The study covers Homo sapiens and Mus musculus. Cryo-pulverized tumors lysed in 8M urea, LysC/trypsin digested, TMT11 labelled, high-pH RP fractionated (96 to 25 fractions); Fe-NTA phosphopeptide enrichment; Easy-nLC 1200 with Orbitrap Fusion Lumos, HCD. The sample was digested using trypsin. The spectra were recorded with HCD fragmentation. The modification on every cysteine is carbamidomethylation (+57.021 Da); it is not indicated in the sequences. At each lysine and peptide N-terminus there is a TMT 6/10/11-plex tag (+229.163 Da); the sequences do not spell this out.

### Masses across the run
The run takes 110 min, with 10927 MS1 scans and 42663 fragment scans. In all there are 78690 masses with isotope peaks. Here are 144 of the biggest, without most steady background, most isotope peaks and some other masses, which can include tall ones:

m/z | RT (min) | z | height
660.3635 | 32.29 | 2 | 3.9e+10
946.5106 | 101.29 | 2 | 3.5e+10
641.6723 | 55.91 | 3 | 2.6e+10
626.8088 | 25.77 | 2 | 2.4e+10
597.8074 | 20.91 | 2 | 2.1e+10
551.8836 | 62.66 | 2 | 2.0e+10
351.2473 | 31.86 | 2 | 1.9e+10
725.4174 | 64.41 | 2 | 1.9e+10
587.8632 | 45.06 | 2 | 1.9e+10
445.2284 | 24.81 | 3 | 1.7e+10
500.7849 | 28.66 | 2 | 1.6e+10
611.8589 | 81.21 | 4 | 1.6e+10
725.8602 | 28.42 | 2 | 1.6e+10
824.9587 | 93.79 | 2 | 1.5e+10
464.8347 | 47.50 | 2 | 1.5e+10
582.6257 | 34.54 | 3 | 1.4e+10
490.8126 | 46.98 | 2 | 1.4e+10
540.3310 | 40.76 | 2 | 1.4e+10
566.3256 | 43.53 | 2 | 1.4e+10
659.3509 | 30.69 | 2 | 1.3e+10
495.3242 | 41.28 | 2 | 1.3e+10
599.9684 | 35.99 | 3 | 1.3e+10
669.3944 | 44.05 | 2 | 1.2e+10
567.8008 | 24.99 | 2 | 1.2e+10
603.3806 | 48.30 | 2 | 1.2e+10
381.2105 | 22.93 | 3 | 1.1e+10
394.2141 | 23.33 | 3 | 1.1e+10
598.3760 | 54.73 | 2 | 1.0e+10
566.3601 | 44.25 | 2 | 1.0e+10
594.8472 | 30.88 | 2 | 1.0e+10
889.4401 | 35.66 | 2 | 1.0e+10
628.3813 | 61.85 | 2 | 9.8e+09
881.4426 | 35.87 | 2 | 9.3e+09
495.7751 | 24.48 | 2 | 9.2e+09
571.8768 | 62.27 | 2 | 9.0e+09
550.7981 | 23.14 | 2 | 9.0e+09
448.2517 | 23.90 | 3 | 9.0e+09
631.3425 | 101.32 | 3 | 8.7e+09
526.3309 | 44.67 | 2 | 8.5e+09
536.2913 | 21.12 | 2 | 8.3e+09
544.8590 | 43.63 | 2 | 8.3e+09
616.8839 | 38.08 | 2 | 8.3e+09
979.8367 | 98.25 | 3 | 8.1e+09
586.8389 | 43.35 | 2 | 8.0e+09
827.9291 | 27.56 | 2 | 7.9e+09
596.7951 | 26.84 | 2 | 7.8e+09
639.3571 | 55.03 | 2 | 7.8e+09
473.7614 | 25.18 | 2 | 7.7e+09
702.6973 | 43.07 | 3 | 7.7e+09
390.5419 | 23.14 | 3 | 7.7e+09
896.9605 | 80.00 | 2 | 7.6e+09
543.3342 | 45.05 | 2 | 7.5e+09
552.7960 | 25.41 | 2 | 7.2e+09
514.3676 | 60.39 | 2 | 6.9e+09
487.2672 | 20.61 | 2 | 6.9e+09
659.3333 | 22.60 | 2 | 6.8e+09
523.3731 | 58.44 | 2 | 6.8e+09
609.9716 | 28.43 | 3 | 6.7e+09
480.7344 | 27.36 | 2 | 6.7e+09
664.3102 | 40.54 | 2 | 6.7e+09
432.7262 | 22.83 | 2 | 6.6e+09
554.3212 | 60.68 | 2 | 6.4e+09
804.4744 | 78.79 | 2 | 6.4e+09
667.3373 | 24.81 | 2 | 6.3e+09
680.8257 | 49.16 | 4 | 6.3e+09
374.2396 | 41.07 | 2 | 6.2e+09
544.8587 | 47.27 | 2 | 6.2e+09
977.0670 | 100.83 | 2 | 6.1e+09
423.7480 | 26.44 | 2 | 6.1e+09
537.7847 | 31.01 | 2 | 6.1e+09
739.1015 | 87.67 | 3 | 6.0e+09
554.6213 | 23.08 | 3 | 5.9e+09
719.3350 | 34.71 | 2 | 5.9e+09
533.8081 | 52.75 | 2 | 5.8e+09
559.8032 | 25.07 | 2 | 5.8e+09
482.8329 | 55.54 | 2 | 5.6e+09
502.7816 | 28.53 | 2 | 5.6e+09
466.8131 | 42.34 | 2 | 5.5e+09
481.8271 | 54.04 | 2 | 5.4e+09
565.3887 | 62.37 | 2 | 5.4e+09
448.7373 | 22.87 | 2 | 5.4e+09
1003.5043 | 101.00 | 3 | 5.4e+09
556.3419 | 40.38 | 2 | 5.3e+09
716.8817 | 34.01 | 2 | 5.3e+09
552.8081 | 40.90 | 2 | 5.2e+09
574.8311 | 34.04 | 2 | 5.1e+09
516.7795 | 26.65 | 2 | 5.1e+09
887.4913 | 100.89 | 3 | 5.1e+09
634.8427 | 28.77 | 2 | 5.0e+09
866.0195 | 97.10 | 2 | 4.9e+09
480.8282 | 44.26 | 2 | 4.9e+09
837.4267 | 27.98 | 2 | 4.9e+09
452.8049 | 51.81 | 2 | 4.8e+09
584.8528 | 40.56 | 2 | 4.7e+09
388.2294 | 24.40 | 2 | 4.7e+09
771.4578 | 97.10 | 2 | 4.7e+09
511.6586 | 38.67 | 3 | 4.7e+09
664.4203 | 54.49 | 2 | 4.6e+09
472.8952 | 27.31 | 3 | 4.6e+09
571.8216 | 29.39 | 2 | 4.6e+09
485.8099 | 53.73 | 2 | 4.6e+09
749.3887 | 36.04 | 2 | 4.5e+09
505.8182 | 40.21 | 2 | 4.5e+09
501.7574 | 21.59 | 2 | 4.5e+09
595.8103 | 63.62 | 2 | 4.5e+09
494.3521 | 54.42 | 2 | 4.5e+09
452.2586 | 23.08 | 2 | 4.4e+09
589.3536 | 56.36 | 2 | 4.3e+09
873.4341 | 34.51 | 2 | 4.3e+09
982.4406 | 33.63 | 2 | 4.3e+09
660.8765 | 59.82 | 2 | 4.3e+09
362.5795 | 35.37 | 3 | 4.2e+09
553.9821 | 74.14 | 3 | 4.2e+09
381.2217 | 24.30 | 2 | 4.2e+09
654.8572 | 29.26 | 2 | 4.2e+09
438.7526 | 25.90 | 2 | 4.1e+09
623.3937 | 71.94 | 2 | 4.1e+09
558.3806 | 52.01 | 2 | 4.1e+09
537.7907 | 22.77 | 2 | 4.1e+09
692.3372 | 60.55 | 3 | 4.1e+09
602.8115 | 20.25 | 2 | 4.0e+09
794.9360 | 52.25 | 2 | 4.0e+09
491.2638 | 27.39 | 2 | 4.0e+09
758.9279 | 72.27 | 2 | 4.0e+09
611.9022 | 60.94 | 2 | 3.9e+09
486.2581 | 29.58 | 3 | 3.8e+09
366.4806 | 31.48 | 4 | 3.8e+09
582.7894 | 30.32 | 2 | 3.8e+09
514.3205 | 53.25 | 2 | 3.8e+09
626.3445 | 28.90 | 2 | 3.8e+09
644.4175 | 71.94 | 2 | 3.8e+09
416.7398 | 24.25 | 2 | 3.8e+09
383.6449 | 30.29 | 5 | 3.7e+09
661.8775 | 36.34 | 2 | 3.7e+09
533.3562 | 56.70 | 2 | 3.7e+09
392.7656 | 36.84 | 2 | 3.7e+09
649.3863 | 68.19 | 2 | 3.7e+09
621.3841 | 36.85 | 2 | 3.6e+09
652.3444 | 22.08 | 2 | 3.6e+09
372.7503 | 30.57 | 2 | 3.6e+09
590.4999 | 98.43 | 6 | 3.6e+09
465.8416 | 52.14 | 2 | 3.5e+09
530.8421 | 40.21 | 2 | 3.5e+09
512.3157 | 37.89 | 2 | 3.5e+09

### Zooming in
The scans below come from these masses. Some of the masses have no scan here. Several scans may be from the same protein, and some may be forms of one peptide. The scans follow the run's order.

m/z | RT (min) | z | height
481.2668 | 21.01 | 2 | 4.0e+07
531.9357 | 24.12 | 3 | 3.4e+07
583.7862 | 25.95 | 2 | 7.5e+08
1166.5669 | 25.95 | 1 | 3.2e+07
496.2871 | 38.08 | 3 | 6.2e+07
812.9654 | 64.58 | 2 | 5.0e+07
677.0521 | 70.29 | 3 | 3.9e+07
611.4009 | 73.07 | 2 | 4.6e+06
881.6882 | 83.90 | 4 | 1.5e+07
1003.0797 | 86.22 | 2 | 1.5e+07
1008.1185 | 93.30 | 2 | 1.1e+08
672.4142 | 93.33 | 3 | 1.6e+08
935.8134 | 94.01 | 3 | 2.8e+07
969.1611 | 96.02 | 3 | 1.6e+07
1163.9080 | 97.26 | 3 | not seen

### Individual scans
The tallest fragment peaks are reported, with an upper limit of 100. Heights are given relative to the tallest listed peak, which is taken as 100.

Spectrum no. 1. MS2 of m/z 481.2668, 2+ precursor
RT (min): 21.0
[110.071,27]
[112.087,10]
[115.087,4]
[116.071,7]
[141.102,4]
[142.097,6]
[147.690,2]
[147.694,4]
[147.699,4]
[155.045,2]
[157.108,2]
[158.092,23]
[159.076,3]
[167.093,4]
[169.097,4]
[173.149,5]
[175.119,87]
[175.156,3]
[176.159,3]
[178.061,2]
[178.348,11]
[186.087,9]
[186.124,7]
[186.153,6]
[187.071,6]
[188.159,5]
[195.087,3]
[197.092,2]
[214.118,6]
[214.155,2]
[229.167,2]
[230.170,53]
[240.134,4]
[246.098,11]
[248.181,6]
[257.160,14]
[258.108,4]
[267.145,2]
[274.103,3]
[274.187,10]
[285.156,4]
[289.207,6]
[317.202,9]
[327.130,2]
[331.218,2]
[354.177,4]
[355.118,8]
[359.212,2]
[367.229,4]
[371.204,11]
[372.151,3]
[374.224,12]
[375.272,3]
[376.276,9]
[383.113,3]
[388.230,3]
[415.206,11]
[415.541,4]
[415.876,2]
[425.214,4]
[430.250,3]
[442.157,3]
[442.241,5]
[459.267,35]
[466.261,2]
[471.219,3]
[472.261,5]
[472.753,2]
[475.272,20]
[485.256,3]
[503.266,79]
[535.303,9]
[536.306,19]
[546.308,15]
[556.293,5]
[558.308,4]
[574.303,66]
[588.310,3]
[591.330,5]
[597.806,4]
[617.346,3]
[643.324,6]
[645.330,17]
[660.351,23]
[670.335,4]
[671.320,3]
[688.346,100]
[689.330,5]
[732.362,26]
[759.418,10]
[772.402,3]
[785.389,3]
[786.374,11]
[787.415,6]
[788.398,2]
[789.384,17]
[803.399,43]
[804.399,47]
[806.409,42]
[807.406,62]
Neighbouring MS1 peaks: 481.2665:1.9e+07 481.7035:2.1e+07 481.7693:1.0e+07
Peak assignments: 175.119: y(1) +R; 274.187: y(2) +V; 388.230: y(3) +N; 459.267: y(4) +A; 588.310: y(5) +E; 645.330: y(6) +G; 317.202: b(1) +S; 374.224: b(2) +G; 503.266: b(3) +E; 574.303: b(4) +A; 688.346: b(5) +N; 787.415: b(6) +V; 157.108: y(1)-H2O; 158.092: y(1)-NH3; 257.160: y(2)-NH3; 371.204: y(3)-NH3; 442.241: y(4)-NH3; 485.256: b(3)-H2O; 556.293: b(4)-H2O; 670.335: b(5)-H2O; 671.320: b(5)-NH3; 289.207: a(1); 475.272: a(3); 546.308: a(4); 660.351: a(5); 759.418: a(6); 472.261: parent-H2O^2; 472.753: parent-NH3^2; 159.076: int GE-CO; 186.087: int AN; 186.124: int NV-CO; 187.071: int GE; 214.118: int NV; 258.108: int GEA; 285.156: int ANV; 372.151: int GEAN; 112.087: imm R-NH3; 230.170: tag ion
Match: SGEANVR (99%)
Source protein: Prostaglandin F2 receptor negative regulator (PTGFRN, Q9P2B2)

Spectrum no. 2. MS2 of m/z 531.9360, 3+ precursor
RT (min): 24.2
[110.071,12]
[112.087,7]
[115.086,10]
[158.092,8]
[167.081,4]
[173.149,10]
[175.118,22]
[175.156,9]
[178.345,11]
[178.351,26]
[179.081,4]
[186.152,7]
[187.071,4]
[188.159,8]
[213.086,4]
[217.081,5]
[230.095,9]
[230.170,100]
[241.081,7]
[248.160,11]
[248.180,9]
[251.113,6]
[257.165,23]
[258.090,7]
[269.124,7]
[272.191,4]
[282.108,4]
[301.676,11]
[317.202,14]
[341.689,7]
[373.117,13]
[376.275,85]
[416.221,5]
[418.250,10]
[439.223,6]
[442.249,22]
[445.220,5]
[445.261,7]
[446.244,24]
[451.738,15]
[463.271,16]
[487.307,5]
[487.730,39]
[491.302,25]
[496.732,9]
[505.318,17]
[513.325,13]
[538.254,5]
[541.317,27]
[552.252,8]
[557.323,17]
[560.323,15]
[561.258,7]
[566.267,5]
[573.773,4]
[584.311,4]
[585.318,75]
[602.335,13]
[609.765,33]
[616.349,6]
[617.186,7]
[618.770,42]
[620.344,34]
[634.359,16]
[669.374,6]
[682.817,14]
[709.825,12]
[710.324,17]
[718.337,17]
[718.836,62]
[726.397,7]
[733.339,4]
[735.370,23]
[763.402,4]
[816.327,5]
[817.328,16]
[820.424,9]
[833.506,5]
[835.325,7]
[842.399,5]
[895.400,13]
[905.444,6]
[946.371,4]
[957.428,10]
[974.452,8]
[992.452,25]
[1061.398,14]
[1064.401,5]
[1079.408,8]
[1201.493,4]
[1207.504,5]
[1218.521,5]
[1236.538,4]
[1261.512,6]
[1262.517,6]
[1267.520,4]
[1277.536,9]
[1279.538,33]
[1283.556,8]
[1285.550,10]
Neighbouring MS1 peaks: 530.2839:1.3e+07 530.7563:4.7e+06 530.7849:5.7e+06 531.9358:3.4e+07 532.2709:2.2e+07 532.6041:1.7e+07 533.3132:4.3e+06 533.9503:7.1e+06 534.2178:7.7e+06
Peak assignments: 376.275: y(1) +K; 491.302: y(2) +D; 620.344: y(3) +E; 735.370: y(4) +D; 895.400: y(5) +C; 992.452: y(6) +P; 496.732: y(6)^2; 317.202: b(1) +S; 446.244: b(2) +E; 301.676: b(3)^2 +R; 974.452: b(6) +PCD; 487.730: b(6)^2; 552.252: b(7)^2 +E; 1218.521: b(8) +D; 609.765: b(8)^2; 602.335: y(3)-H2O; 718.337: y(4)-NH3; 566.267: y(7)-NH3^2; 585.318: b(3)-NH3; 341.689: b(4)-NH3^2; 842.399: b(5)-NH3; 957.428: b(6)-NH3; 1201.493: b(8)-NH3; 418.250: a(2); 373.117: int PCD; 617.186: int PCDED; 112.087: imm R-NH3; 230.170: tag ion
Match: SERPCDEDK (99%)
Source protein: Zinc finger protein 280C (ZNF280C, Q8ND82)

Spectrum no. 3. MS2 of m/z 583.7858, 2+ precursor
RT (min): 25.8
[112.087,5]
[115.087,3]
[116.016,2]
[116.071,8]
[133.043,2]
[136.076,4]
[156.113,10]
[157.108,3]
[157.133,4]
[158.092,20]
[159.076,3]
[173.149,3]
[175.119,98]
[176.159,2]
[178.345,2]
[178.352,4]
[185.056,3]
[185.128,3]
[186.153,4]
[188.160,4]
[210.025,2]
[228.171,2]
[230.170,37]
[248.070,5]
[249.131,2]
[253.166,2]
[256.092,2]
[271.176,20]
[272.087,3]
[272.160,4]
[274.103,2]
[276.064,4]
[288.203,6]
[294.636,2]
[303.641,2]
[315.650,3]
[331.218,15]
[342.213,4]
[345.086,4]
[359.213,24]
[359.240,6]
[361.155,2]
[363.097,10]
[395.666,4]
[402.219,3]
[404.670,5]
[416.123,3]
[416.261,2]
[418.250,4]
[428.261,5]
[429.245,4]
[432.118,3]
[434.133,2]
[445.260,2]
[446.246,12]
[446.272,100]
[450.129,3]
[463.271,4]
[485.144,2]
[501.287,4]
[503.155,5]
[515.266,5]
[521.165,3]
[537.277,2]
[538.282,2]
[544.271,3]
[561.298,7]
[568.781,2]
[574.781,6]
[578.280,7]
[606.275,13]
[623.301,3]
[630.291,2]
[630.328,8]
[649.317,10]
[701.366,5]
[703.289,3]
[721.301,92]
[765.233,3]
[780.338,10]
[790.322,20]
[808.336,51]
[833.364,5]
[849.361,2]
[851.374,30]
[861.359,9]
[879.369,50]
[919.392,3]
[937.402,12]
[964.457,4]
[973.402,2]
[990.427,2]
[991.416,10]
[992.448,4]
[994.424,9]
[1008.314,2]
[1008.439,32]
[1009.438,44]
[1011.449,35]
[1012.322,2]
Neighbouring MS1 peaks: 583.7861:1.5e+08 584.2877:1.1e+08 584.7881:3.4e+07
Peak assignments: 175.119: y(1) +R; 288.203: y(2) +L; 359.240: y(3) +A; 446.272: y(4) +S; 561.298: y(5) +D; 359.213: b(1) +E; 446.246: b(2) +S; 606.275: b(3) +C; 721.301: b(4) +D; 808.336: b(5) +S; 879.369: b(6) +A; 992.448: b(7) +L; 157.108: y(1)-H2O; 158.092: y(1)-NH3; 271.176: y(2)-NH3; 342.213: y(3)-NH3; 428.261: y(4)-H2O; 429.245: y(4)-NH3; 544.271: y(5)-NH3; 703.289: b(4)-H2O; 790.322: b(5)-H2O; 861.359: b(6)-H2O; 331.218: a(1); 418.250: a(2); 578.280: a(3); 780.338: a(5); 851.374: a(6); 964.457: a(7); 574.781: parent-H2O^2; 157.133: int AL-CO; 159.076: int SA; 185.128: int AL; 248.070: int SC; 256.092: int DSA-H2O; 272.160: int SAL; 274.103: int DSA; 276.064: int CD; 345.086: int SCD-H2O; 363.097: int SCD; 434.133: int CDSA; 450.129: int SCDS; 112.087: imm R-NH3; 133.043: imm C(cam); 230.170: tag ion
Match: ESCDSALR (99%)
Source protein: F-actin-capping protein subunit alpha-1 (Capza1, P47753, Mus musculus)

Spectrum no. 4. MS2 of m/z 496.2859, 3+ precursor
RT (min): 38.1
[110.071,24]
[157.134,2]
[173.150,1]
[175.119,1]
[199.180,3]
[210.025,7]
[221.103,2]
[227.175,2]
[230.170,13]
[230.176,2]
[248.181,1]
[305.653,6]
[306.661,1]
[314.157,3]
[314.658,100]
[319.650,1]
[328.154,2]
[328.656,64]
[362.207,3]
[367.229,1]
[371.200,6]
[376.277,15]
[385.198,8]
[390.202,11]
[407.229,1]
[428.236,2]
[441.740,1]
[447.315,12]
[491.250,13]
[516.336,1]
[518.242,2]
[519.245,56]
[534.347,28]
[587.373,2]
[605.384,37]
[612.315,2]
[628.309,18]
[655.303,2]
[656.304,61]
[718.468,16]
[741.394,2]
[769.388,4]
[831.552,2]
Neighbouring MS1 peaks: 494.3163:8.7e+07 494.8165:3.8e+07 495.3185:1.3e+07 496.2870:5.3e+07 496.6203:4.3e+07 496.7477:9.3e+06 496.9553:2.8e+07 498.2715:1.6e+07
Peak assignments: 376.277: y(1) +K; 447.315: y(2) +A; 534.347: y(3) +S; 605.384: y(4) +A; 718.468: y(5) +L; 831.552: y(6) +L; 390.202: b(1) +C; 519.245: b(2) +E; 656.304: b(3) +H; 328.656: b(3)^2; 769.388: b(4) +L; 385.198: b(4)^2; 441.740: b(5)^2 +L; 516.336: y(3)-H2O; 587.373: y(4)-H2O; 319.650: b(3)-H2O^2; 362.207: a(1); 491.250: a(2); 628.309: a(3); 741.394: a(4); 199.180: int LL-CO; 227.175: int LL; 110.071: imm H; 230.170: tag ion
Match: CEHLLASAK (99%)
Source protein: FK506-binding protein 15 (FKBP15, Q5T1M5)

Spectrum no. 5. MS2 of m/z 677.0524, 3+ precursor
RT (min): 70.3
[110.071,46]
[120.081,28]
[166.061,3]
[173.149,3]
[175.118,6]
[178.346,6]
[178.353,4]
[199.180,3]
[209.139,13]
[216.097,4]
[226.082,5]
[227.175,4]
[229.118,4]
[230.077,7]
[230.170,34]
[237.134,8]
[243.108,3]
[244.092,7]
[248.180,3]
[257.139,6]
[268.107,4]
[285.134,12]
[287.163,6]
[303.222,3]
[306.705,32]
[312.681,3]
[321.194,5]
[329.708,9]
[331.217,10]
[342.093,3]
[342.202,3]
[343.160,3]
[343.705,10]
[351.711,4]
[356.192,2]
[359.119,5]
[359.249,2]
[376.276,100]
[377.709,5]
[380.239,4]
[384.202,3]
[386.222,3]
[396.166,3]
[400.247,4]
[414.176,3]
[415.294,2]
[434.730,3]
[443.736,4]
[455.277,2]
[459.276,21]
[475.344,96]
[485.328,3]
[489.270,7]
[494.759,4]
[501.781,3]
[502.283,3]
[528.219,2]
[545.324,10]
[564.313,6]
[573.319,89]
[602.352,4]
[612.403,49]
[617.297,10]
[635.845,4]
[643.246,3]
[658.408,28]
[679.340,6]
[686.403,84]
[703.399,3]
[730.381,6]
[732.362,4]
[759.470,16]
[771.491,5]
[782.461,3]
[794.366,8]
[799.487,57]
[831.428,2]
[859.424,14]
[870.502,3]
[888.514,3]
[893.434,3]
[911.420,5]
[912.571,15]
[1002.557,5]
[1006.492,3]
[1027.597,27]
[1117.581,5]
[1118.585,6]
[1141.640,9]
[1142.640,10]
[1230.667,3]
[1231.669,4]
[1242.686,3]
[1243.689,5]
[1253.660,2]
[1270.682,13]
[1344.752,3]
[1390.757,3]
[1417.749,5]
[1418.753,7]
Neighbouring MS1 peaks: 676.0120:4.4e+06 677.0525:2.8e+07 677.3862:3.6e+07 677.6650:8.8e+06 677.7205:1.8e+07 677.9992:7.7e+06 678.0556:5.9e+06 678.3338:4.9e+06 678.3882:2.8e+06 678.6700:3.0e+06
Peak assignments: 376.276: y(1) +K; 475.344: y(2) +V; 612.403: y(3) +H; 306.705: y(3)^2; 759.470: y(4) +F; 380.239: y(4)^2; 888.514: y(5) +E; 1002.557: y(6) +N; 501.781: y(6)^2; 1117.581: y(7) +D; 1230.667: y(8) +L; 331.217: b(1) +T; 459.276: b(2) +Q; 573.319: b(3) +N; 686.403: b(4) +I; 799.487: b(5) +L; 912.571: b(6) +L; 1027.597: b(7) +D; 1141.640: b(8) +N; 1270.682: b(9) +E; 1417.749: b(10) +F; 359.249: y(1)-NH3; 870.502: y(5)-H2O; 782.461: b(5)-NH3; 1253.660: b(9)-NH3; 303.222: a(1); 545.324: a(3); 658.408: a(4); 771.491: a(5); 1242.686: a(9); 199.180: int IL-CO; 209.139: int HV-CO; 216.097: int NE-CO; 226.082: int NE-H2O; 227.175: int IL; 229.118: int LD; 230.077: int DN; 237.134: int HV; 243.108: int QN; 244.092: int NE; 257.139: int FH-CO; 285.134: int FH; 342.202: int LLD; 343.160: int LDN; 356.192: int QNI; 359.119: int DNE; 384.202: int FHV; 396.166: int EFH-H2O; 414.176: int EFH; 528.219: int NEFH; 110.071: imm H; 120.081: imm F; 230.170: tag ion; 502.283: y(6)^2 isotope; 1118.585: y(7) isotope; 1142.640: b(8) isotope; 1231.669: y(8) isotope; 1243.689: a(9) isotope; 1418.753: b(10) isotope
Match: TQNILLDNEFHVK (99%)
Source protein: Receptor-interacting serine/threonine-protein kinase 2 (RIPK2, O43353)

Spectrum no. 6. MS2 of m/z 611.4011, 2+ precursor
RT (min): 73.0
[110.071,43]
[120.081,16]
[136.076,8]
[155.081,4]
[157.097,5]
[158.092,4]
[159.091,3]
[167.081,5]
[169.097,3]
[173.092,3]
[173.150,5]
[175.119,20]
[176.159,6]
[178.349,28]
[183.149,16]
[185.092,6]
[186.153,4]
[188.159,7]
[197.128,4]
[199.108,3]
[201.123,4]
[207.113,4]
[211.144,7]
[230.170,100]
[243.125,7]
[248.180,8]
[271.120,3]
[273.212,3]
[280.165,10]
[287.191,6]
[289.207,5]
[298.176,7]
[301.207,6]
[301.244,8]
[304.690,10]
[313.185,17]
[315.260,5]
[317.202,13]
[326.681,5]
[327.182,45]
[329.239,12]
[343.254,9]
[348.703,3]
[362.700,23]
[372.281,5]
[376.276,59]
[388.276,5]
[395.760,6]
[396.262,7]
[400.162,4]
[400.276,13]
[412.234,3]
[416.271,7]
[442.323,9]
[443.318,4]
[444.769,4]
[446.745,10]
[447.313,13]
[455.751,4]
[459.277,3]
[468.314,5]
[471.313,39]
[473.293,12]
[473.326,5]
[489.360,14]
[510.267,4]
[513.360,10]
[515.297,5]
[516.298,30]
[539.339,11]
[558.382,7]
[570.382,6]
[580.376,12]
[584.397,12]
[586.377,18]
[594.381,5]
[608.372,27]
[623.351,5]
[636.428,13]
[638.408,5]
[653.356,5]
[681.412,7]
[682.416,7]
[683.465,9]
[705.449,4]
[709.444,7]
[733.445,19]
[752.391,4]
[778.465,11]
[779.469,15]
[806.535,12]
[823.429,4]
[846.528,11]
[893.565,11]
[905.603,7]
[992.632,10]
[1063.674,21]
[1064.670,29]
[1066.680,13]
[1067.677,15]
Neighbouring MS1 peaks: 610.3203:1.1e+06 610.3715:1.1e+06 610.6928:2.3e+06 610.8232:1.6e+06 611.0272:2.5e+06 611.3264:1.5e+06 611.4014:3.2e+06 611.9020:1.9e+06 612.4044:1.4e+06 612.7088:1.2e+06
Peak assignments: 376.276: y(1) +K; 489.360: y(2) +I; 636.428: y(3) +F; 806.535: y(5) +GL; 905.603: y(6) +V; 317.202: b(1) +S; 416.271: b(2) +V; 473.293: b(3) +G; 586.377: b(4) +L; 733.445: b(5) +F; 846.528: b(6) +I; 289.207: a(1); 388.276: a(2); 558.382: a(4); 705.449: a(5); 120.081: imm F; 230.170: tag ion
Match: SVGLFIK (95%)
Source protein: C1GALT1-specific chaperone 1 (C1galt1c1, Q9JMG2, Mus musculus)
Likely co-fragmented peptide: GIAHPISFPSFAK/3 at m/z 610.69, with 400.276: b(2); 447.313: y(2); 471.313: b(3); 594.381: y(3); 608.372: b(4); 681.412: y(4); 778.465: y(5)

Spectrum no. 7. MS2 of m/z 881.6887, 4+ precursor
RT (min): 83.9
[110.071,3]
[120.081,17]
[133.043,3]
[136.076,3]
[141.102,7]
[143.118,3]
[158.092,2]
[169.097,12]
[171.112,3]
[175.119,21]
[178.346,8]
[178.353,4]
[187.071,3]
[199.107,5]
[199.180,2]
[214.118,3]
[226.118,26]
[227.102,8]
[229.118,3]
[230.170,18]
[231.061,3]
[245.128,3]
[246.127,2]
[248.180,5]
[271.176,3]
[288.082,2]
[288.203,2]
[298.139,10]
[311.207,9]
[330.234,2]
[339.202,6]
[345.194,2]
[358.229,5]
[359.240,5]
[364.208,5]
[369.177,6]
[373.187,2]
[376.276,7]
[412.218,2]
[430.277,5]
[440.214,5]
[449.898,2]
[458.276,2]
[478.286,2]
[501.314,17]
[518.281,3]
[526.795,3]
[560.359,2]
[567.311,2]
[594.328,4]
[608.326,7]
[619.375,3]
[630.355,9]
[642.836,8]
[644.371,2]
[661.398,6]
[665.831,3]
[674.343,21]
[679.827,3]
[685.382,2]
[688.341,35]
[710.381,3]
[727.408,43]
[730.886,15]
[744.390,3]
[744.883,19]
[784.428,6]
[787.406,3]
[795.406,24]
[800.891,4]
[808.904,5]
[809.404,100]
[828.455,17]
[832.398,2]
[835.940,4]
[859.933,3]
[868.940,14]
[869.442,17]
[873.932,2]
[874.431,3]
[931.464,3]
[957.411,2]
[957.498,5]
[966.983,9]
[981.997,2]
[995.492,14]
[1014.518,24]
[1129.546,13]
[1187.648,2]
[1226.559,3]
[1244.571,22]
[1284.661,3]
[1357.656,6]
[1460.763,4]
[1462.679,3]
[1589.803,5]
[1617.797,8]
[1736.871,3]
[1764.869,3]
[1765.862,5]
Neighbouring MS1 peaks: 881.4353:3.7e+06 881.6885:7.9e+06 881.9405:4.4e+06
Peak assignments: 175.119: y(1) +R; 288.203: y(2) +L; 359.240: y(3) +A; 430.277: y(4) +A; 501.314: y(5) +A; 630.355: y(6) +E; 727.408: y(7) +P; 364.208: y(7)^2; 828.455: y(8) +T; 957.498: y(9) +E; 1014.518: y(10) +G; 1129.546: y(11) +D; 1244.571: y(12) +D; 1357.656: y(13) +I; 358.229: b(1) +Q; 661.398: b(3) +FR; 158.092: y(1)-NH3; 271.176: y(2)-NH3; 710.381: y(7)-NH3; 1226.559: y(12)-H2O; 644.371: b(3)-NH3; 1617.797: b(12)-CH4SO; 832.398: b(12)-H2O^2; 1764.869: b(13)-CH4SO; 330.234: a(1); 214.118: int AAA; 226.118: int PAG; 288.082: int DDG; 298.139: int PEA; 339.202: int PAGL; 369.177: int PEAA; 373.187: int FPAG; 440.214: int PEAAA; 567.311: int PAGLID; 120.081: imm F; 133.043: imm C(cam); 136.076: imm Y; 230.170: tag ion; 1765.862: b(13)-CH4SO isotope
Match: QFRPPM(+15.99)GGYCIEFPAGLIDDGETPEAAALR (90%)
Source protein: ADP-sugar pyrophosphatase (NUDT5, Q9UKK9)

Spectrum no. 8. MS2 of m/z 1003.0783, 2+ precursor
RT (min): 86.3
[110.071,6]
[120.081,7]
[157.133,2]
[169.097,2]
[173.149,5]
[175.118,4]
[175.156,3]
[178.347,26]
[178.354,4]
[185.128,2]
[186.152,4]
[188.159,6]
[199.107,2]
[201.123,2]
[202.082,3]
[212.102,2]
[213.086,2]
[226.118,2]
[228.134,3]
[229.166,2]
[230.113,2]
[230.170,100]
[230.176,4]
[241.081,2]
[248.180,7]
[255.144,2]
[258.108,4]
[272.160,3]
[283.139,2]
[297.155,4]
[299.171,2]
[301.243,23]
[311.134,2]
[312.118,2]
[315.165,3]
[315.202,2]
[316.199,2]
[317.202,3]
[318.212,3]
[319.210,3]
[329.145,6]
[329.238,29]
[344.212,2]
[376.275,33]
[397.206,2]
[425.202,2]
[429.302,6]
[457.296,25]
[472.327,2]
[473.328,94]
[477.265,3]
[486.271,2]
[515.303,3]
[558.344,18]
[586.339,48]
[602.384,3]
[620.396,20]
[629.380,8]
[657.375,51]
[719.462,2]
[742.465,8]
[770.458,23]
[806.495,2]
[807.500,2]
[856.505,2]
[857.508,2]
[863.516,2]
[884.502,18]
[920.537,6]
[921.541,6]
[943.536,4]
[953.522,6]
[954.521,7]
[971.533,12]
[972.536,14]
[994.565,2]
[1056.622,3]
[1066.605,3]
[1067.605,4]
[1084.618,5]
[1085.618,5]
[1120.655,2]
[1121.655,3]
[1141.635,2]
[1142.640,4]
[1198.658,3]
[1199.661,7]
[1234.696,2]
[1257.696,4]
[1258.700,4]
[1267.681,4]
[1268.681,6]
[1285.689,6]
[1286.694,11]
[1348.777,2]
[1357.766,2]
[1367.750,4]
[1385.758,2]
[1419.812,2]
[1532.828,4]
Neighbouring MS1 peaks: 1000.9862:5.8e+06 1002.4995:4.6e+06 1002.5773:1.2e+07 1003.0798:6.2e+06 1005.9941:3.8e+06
Peak assignments: 376.275: y(1) +K; 473.328: y(2) +P; 620.396: y(3) +F; 719.462: y(4) +V; 806.495: y(5) +S; 863.516: y(6) +G; 920.537: y(7) +G; 1120.655: y(9) +SL; 1234.696: y(10) +N; 329.238: b(1) +V; 457.296: b(2) +Q; 586.339: b(3) +E; 657.375: b(4) +A; 770.458: b(5) +I; 884.502: b(6) +N; 971.533: b(7) +S; 1084.618: b(8) +L; 1141.635: b(9) +G; 1198.658: b(10) +G; 1285.689: b(11) +S; 602.384: y(3)-H2O; 953.522: b(7)-H2O; 1066.605: b(8)-H2O; 1267.681: b(11)-H2O; 301.243: a(1); 429.302: a(2); 558.344: a(3); 629.380: a(4); 742.465: a(5); 856.505: a(6); 943.536: a(7); 1056.622: a(8); 1257.696: a(11); 157.133: int AI-CO; 185.128: int AI; 201.123: int SL; 202.082: int NS; 228.134: int IN; 230.113: int QE-CO; 258.108: int QE; 297.155: int INS-H2O; 299.171: int AIN; 311.134: int QEA-H2O; 315.165: int INS; 329.145: int QEA; 120.081: imm F; 230.170: tag ion; 807.500: y(5) isotope; 857.508: a(6) isotope; 921.541: y(7) isotope; 954.521: b(7)-H2O isotope; 972.536: b(7) isotope; 1067.605: b(8)-H2O isotope; 1085.618: b(8) isotope; 1121.655: y(9) isotope; 1142.640: b(9) isotope; 1199.661: b(10) isotope; 1258.700: a(11) isotope; 1268.681: b(11)-H2O isotope; 1286.694: b(11) isotope
Match: VQEAINSLGGSVFPK at M+1 (99%)
Source protein: Translation initiation factor eIF2 assembly protein (CDC123, O75794)

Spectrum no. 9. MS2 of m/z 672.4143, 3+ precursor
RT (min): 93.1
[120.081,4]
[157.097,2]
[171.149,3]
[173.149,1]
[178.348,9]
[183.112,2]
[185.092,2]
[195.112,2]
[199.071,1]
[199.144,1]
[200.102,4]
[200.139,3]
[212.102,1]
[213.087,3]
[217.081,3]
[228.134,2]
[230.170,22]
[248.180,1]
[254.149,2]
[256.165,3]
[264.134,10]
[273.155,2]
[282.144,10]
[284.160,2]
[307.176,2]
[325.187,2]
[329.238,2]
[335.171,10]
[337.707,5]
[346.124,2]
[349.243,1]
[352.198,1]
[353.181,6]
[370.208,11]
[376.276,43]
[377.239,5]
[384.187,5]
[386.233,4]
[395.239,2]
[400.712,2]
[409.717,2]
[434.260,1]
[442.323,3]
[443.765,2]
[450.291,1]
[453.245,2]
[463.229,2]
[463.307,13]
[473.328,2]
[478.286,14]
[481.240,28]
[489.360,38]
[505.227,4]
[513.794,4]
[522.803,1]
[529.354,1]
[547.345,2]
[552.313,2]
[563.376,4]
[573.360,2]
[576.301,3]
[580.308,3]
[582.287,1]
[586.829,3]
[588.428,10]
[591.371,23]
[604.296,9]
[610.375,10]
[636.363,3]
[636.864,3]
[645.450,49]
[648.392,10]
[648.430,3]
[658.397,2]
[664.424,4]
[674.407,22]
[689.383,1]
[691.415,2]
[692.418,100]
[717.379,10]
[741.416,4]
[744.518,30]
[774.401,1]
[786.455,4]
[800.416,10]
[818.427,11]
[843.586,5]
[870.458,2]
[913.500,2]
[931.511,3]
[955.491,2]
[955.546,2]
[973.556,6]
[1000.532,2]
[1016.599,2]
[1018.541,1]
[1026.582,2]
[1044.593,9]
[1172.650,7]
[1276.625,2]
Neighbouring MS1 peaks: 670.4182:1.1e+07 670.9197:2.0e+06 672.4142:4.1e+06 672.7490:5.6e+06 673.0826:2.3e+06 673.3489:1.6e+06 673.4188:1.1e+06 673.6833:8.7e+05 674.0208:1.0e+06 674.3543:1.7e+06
Peak assignments: 376.276: y(1) +K; 489.360: y(2) +L; 588.428: y(3) +V; 645.450: y(4) +G; 744.518: y(5) +V; 843.586: y(6) +V; 377.239: b(1) +F; 478.286: b(2) +T; 591.371: b(3) +I; 692.418: b(4) +T; 973.556: b(7) +PPS; 1044.593: b(8) +A; 1172.650: b(9) +Q; 573.360: b(3)-H2O; 674.407: b(4)-H2O; 955.546: b(7)-H2O; 1026.582: b(8)-H2O; 349.243: a(1); 450.291: a(2); 563.376: a(3); 664.424: a(4); 1016.599: a(8); 157.097: int VG; 171.149: int VV-CO; 185.092: int PS; 195.112: int PP; 199.144: int VV; 200.102: int AQ; 200.139: int QV-CO; 228.134: int QV; 256.165: int VVG; 264.134: int PPS-H2O; 282.144: int PPS; 353.181: int PPSA; 384.187: int PSAQ; 481.240: int PPSAQ; 580.308: int PPSAQV; 120.081: imm F; 230.170: tag ion
Match: FTITPPSAQVVGVLK (99%)
Source protein: F-actin-capping protein subunit alpha-1 (Capza1, P47753, Mus musculus)

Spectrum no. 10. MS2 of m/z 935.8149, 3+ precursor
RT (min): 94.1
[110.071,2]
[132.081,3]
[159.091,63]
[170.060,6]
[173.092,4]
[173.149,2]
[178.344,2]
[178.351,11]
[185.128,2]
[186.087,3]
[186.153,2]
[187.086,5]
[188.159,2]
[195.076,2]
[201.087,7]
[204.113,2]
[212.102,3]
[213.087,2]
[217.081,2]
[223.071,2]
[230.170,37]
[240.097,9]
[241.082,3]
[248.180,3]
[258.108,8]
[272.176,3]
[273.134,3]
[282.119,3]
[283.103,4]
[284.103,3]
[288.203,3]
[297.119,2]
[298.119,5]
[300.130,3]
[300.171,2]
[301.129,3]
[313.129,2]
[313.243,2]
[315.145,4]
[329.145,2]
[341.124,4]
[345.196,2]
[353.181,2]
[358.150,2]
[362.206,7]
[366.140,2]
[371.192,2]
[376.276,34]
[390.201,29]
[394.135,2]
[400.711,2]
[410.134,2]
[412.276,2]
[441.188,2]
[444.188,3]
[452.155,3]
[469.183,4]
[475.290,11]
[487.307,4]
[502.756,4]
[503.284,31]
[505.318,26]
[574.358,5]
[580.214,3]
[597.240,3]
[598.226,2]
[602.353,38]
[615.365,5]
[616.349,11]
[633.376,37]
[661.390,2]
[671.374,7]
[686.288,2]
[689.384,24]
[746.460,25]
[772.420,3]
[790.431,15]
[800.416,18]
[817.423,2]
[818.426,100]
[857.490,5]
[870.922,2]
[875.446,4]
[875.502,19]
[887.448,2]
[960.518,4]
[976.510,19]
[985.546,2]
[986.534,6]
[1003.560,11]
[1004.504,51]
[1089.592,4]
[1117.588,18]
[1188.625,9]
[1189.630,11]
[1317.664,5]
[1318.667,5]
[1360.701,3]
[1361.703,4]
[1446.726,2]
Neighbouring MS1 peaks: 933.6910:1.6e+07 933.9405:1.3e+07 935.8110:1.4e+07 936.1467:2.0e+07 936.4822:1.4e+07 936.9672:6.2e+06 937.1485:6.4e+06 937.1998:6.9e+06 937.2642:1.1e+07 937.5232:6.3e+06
Peak assignments: 376.276: y(1) +K; 505.318: y(2) +E; 633.376: y(3) +Q; 746.460: y(4) +I; 875.502: y(5) +E; 1003.560: y(6) +Q; 1189.630: y(7) +W; 1360.701: y(9) +GN; 390.201: b(1) +C; 503.284: b(2) +I; 602.353: b(3) +V; 689.384: b(4) +S; 818.426: b(5) +E; 1004.504: b(6) +W; 1117.588: b(7) +I; 1188.625: b(8) +A; 1317.664: b(9) +E; 487.307: y(2)-H2O; 615.365: y(3)-H2O; 616.349: y(3)-NH3; 857.490: y(5)-H2O; 985.546: y(6)-H2O; 986.534: y(6)-NH3; 671.374: b(4)-H2O; 800.416: b(5)-H2O; 362.206: a(1); 475.290: a(2); 574.358: a(3); 661.390: a(4); 790.431: a(5); 976.510: a(6); 1089.592: a(7); 173.092: int AE-CO; 185.128: int IA; 186.087: int QG; 201.087: int AE; 217.081: int SE; 240.097: int EQ-H2O; 258.108: int EQ; 272.176: int WI-CO; 273.134: int NW-CO; 300.130: int QGN; 300.171: int WI; 301.129: int NW; 315.145: int WQ; 329.145: int AEQ; 353.181: int QEI-H2O; 358.150: int GNW; 371.192: int QEI; 444.188: int WQE; 159.091: imm W; 230.170: tag ion; 1318.667: b(9) isotope; 1361.703: y(9) isotope
Match: CIVSEWIAEQGNWQEIQEK (99%)
Source protein: Prostaglandin F2 receptor negative regulator (PTGFRN, Q9P2B2)

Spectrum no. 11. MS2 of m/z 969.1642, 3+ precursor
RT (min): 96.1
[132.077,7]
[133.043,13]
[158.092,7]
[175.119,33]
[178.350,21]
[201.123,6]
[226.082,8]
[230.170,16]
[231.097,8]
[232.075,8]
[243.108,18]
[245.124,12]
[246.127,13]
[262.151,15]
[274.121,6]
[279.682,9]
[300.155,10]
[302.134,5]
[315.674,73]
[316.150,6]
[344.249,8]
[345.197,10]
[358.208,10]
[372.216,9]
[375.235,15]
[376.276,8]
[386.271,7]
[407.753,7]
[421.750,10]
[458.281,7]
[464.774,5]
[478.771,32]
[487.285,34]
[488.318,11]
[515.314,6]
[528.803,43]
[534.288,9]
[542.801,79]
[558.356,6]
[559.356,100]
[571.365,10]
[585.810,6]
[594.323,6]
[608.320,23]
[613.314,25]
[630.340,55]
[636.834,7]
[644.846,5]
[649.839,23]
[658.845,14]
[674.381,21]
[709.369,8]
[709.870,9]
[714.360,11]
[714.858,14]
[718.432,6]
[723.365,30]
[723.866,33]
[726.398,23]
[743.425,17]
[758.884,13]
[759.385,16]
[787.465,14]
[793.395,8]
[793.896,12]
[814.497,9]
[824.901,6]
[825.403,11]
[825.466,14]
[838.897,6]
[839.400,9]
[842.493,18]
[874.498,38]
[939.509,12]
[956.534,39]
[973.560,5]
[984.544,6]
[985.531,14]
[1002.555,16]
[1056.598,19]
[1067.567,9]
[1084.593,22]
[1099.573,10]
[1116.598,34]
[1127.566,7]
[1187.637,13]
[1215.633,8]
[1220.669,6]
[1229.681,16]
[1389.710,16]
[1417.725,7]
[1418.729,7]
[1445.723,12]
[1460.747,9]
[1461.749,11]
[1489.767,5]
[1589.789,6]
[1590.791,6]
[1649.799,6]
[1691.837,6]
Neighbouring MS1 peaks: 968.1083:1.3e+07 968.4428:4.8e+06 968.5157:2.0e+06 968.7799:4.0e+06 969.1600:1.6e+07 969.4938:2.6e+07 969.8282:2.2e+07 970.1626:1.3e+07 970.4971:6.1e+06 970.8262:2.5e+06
Peak assignments: 175.119: y(1) +R; 262.151: y(2) +S; 375.235: y(3) +L; 488.318: y(4) +L; 559.356: y(5) +A; 674.381: y(6) +D; 787.465: y(7) +L; 874.498: y(8) +S; 1002.555: y(9) +Q; 1116.598: y(10) +N; 1229.681: y(11) +L; 1389.710: y(12) +C; 1460.747: y(13) +A; 1589.789: y(14) +E; 759.385: y(20)^3; 386.271: b(1) +R; 515.314: b(2) +E; 630.340: b(3) +D; 315.674: b(3)^2; 743.425: b(4) +I; 372.216: b(4)^2; 842.493: b(5) +V; 421.750: b(5)^2; 956.534: b(6) +N; 478.771: b(6)^2; 1084.593: b(7) +Q; 542.801: b(7)^2; 1215.633: b(8) +M; 608.320: b(8)^2; 658.845: b(9)^2 +T; 1445.723: b(10) +E; 723.365: b(10)^2; 758.884: b(11)^2 +A; 838.897: b(12)^2 +C; 158.092: y(1)-NH3; 245.124: y(2)-NH3; 358.208: y(3)-NH3; 984.544: y(9)-H2O; 985.531: y(9)-NH3; 1099.573: y(10)-NH3; 613.314: b(3)-NH3; 726.398: b(4)-NH3; 825.466: b(5)-NH3; 939.509: b(6)-NH3; 1067.567: b(7)-NH3; 534.288: b(7)-NH3^2; 649.839: b(9)-H2O^2; 714.360: b(10)-H2O^2; 714.858: b(10)-NH3^2; 814.497: a(5); 1056.598: a(7); 1187.637: a(8); 1417.725: a(10); 201.123: int SL; 231.097: int TE; 232.075: int AC; 243.108: int NQ; 246.127: int CL-CO; 274.121: int CL; 300.155: int LDA; 302.134: int TEA; 316.150: int SLD; 133.043: imm C(cam); 230.170: tag ion; 723.866: b(10)^2 isotope; 839.400: b(12)^2 isotope; 1418.729: a(10) isotope; 1461.749: y(13) isotope; 1590.791: y(14) isotope
Match: REDIVNQMTEACLNQSLDALLSR (99%)
Source protein: Receptor-interacting serine/threonine-protein kinase 2 (RIPK2, O43353)

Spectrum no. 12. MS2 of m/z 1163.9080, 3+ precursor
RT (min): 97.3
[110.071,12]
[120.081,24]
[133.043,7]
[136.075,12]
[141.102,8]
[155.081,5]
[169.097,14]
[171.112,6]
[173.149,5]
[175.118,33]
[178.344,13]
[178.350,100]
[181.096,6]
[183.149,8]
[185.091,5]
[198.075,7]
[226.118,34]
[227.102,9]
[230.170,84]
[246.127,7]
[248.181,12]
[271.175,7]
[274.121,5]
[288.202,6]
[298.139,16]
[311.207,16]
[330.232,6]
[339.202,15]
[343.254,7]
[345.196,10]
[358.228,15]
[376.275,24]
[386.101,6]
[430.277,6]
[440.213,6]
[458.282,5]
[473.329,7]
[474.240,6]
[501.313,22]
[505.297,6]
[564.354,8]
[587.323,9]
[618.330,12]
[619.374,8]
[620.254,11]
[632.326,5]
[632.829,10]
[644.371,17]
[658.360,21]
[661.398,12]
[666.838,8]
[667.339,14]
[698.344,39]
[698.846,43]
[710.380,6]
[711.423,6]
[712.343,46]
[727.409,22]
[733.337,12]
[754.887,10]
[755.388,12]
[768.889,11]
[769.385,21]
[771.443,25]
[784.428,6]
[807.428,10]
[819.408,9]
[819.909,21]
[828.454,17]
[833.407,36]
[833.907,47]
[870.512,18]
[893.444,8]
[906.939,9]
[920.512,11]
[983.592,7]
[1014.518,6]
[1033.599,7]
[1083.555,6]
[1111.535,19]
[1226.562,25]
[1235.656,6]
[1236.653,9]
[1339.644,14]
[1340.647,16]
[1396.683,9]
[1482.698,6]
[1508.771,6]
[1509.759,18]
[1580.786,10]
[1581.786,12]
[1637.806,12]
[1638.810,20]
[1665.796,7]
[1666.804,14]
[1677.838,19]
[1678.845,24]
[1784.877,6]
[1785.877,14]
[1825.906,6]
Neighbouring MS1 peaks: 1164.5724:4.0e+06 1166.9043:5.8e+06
Compared with scan 7, this peptide measures about 34.02 Da lighter. Recurring here: that scan's b(3), y(1), y(2), y(4), y(5), y(7), y(8) and y(10).
Peak assignments: 175.118: y(1) +R; 288.202: y(2) +L; 430.277: y(4) +AA; 501.313: y(5) +A; 727.409: y(7) +PE; 828.454: y(8) +T; 1014.518: y(10) +GE; 1111.535: y(11) +D(-18.01); 1226.562: y(12) +D; 1339.644: y(13) +I; 1509.759: y(15) +GL; 1580.786: y(16) +A; 1677.838: y(17) +P; 358.228: b(1) +Q; 505.297: b(2) +F; 661.398: b(3) +R; 632.326: b(9)^2; 712.343: b(10)^2 +C; 768.889: b(11)^2 +I; 1665.796: b(12) +E; 833.407: b(12)^2; 906.939: b(13)^2 +F; 271.175: y(2)-NH3; 710.380: y(7)-NH3; 644.371: b(3)-NH3; 1083.555: b(8)-NH3; 330.232: a(1); 1637.806: a(12); 226.118: int PAG; 298.139: int PEA; 339.202: int PAGL; 440.213: int PEAAA; 120.081: imm F; 133.043: imm C(cam); 136.075: imm Y; 230.170: tag ion; 769.385: b(11)^2 isotope; 833.907: b(12)^2 isotope; 1340.647: y(13) isotope; 1581.786: y(16) isotope; 1638.810: a(12) isotope; 1678.845: y(17) isotope
Match: QFRPPMGGYCIEFPAGLIDD(-18.01)GETPEAAALR (85%)
Source protein: ADP-sugar pyrophosphatase (NUDT5, Q9UKK9)

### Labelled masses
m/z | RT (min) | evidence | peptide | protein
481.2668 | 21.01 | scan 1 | SGEANVR | PTGFRN
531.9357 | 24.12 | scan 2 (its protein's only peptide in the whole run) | SERPCDEDK | ZNF280C (rests on one peptide)
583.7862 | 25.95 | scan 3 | ESCDSALR | Capza1
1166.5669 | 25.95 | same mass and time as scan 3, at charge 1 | ESCDSALR | Capza1
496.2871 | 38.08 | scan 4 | CEHLLASAK | FKBP15
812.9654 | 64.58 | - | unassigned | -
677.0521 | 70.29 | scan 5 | TQNILLDNEFHVK | RIPK2
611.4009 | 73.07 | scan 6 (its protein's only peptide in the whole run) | SVGLFIK | C1galt1c1 (rests on one peptide)
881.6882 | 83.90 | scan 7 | QFRPPM(+15.99)GGYCIEFPAGLIDDGETPEAAALR | NUDT5
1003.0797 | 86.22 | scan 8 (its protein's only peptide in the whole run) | VQEAINSLGGSVFPK at M+1 | CDC123 (rests on one peptide)
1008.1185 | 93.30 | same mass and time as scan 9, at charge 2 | FTITPPSAQVVGVLK | Capza1
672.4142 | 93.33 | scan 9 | FTITPPSAQVVGVLK | Capza1
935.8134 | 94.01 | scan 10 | CIVSEWIAEQGNWQEIQEK | PTGFRN
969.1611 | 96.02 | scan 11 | REDIVNQMTEACLNQSLDALLSR | RIPK2
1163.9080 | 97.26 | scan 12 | QFRPPMGGYCIEFPAGLIDD(-18.01)GETPEAAALR | NUDT5

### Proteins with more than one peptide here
- Scans 1 and 10: 2 peptides of Prostaglandin F2 receptor negative regulator (PTGFRN, Q9P2B2). These scans cover residues 247-265 and 436-442 of its 879 residues.
- Scans 3 and 9: 2 peptides of F-actin-capping protein subunit alpha-1 (Capza1, P47753, Mus musculus). These scans cover residues 122-129 and 179-193 of its 286 residues.
- Scans 5 and 11: 2 peptides of Receptor-interacting serine/threonine-protein kinase 2 (RIPK2, O43353). These scans cover residues 149-161 and 444-466 of its 540 residues.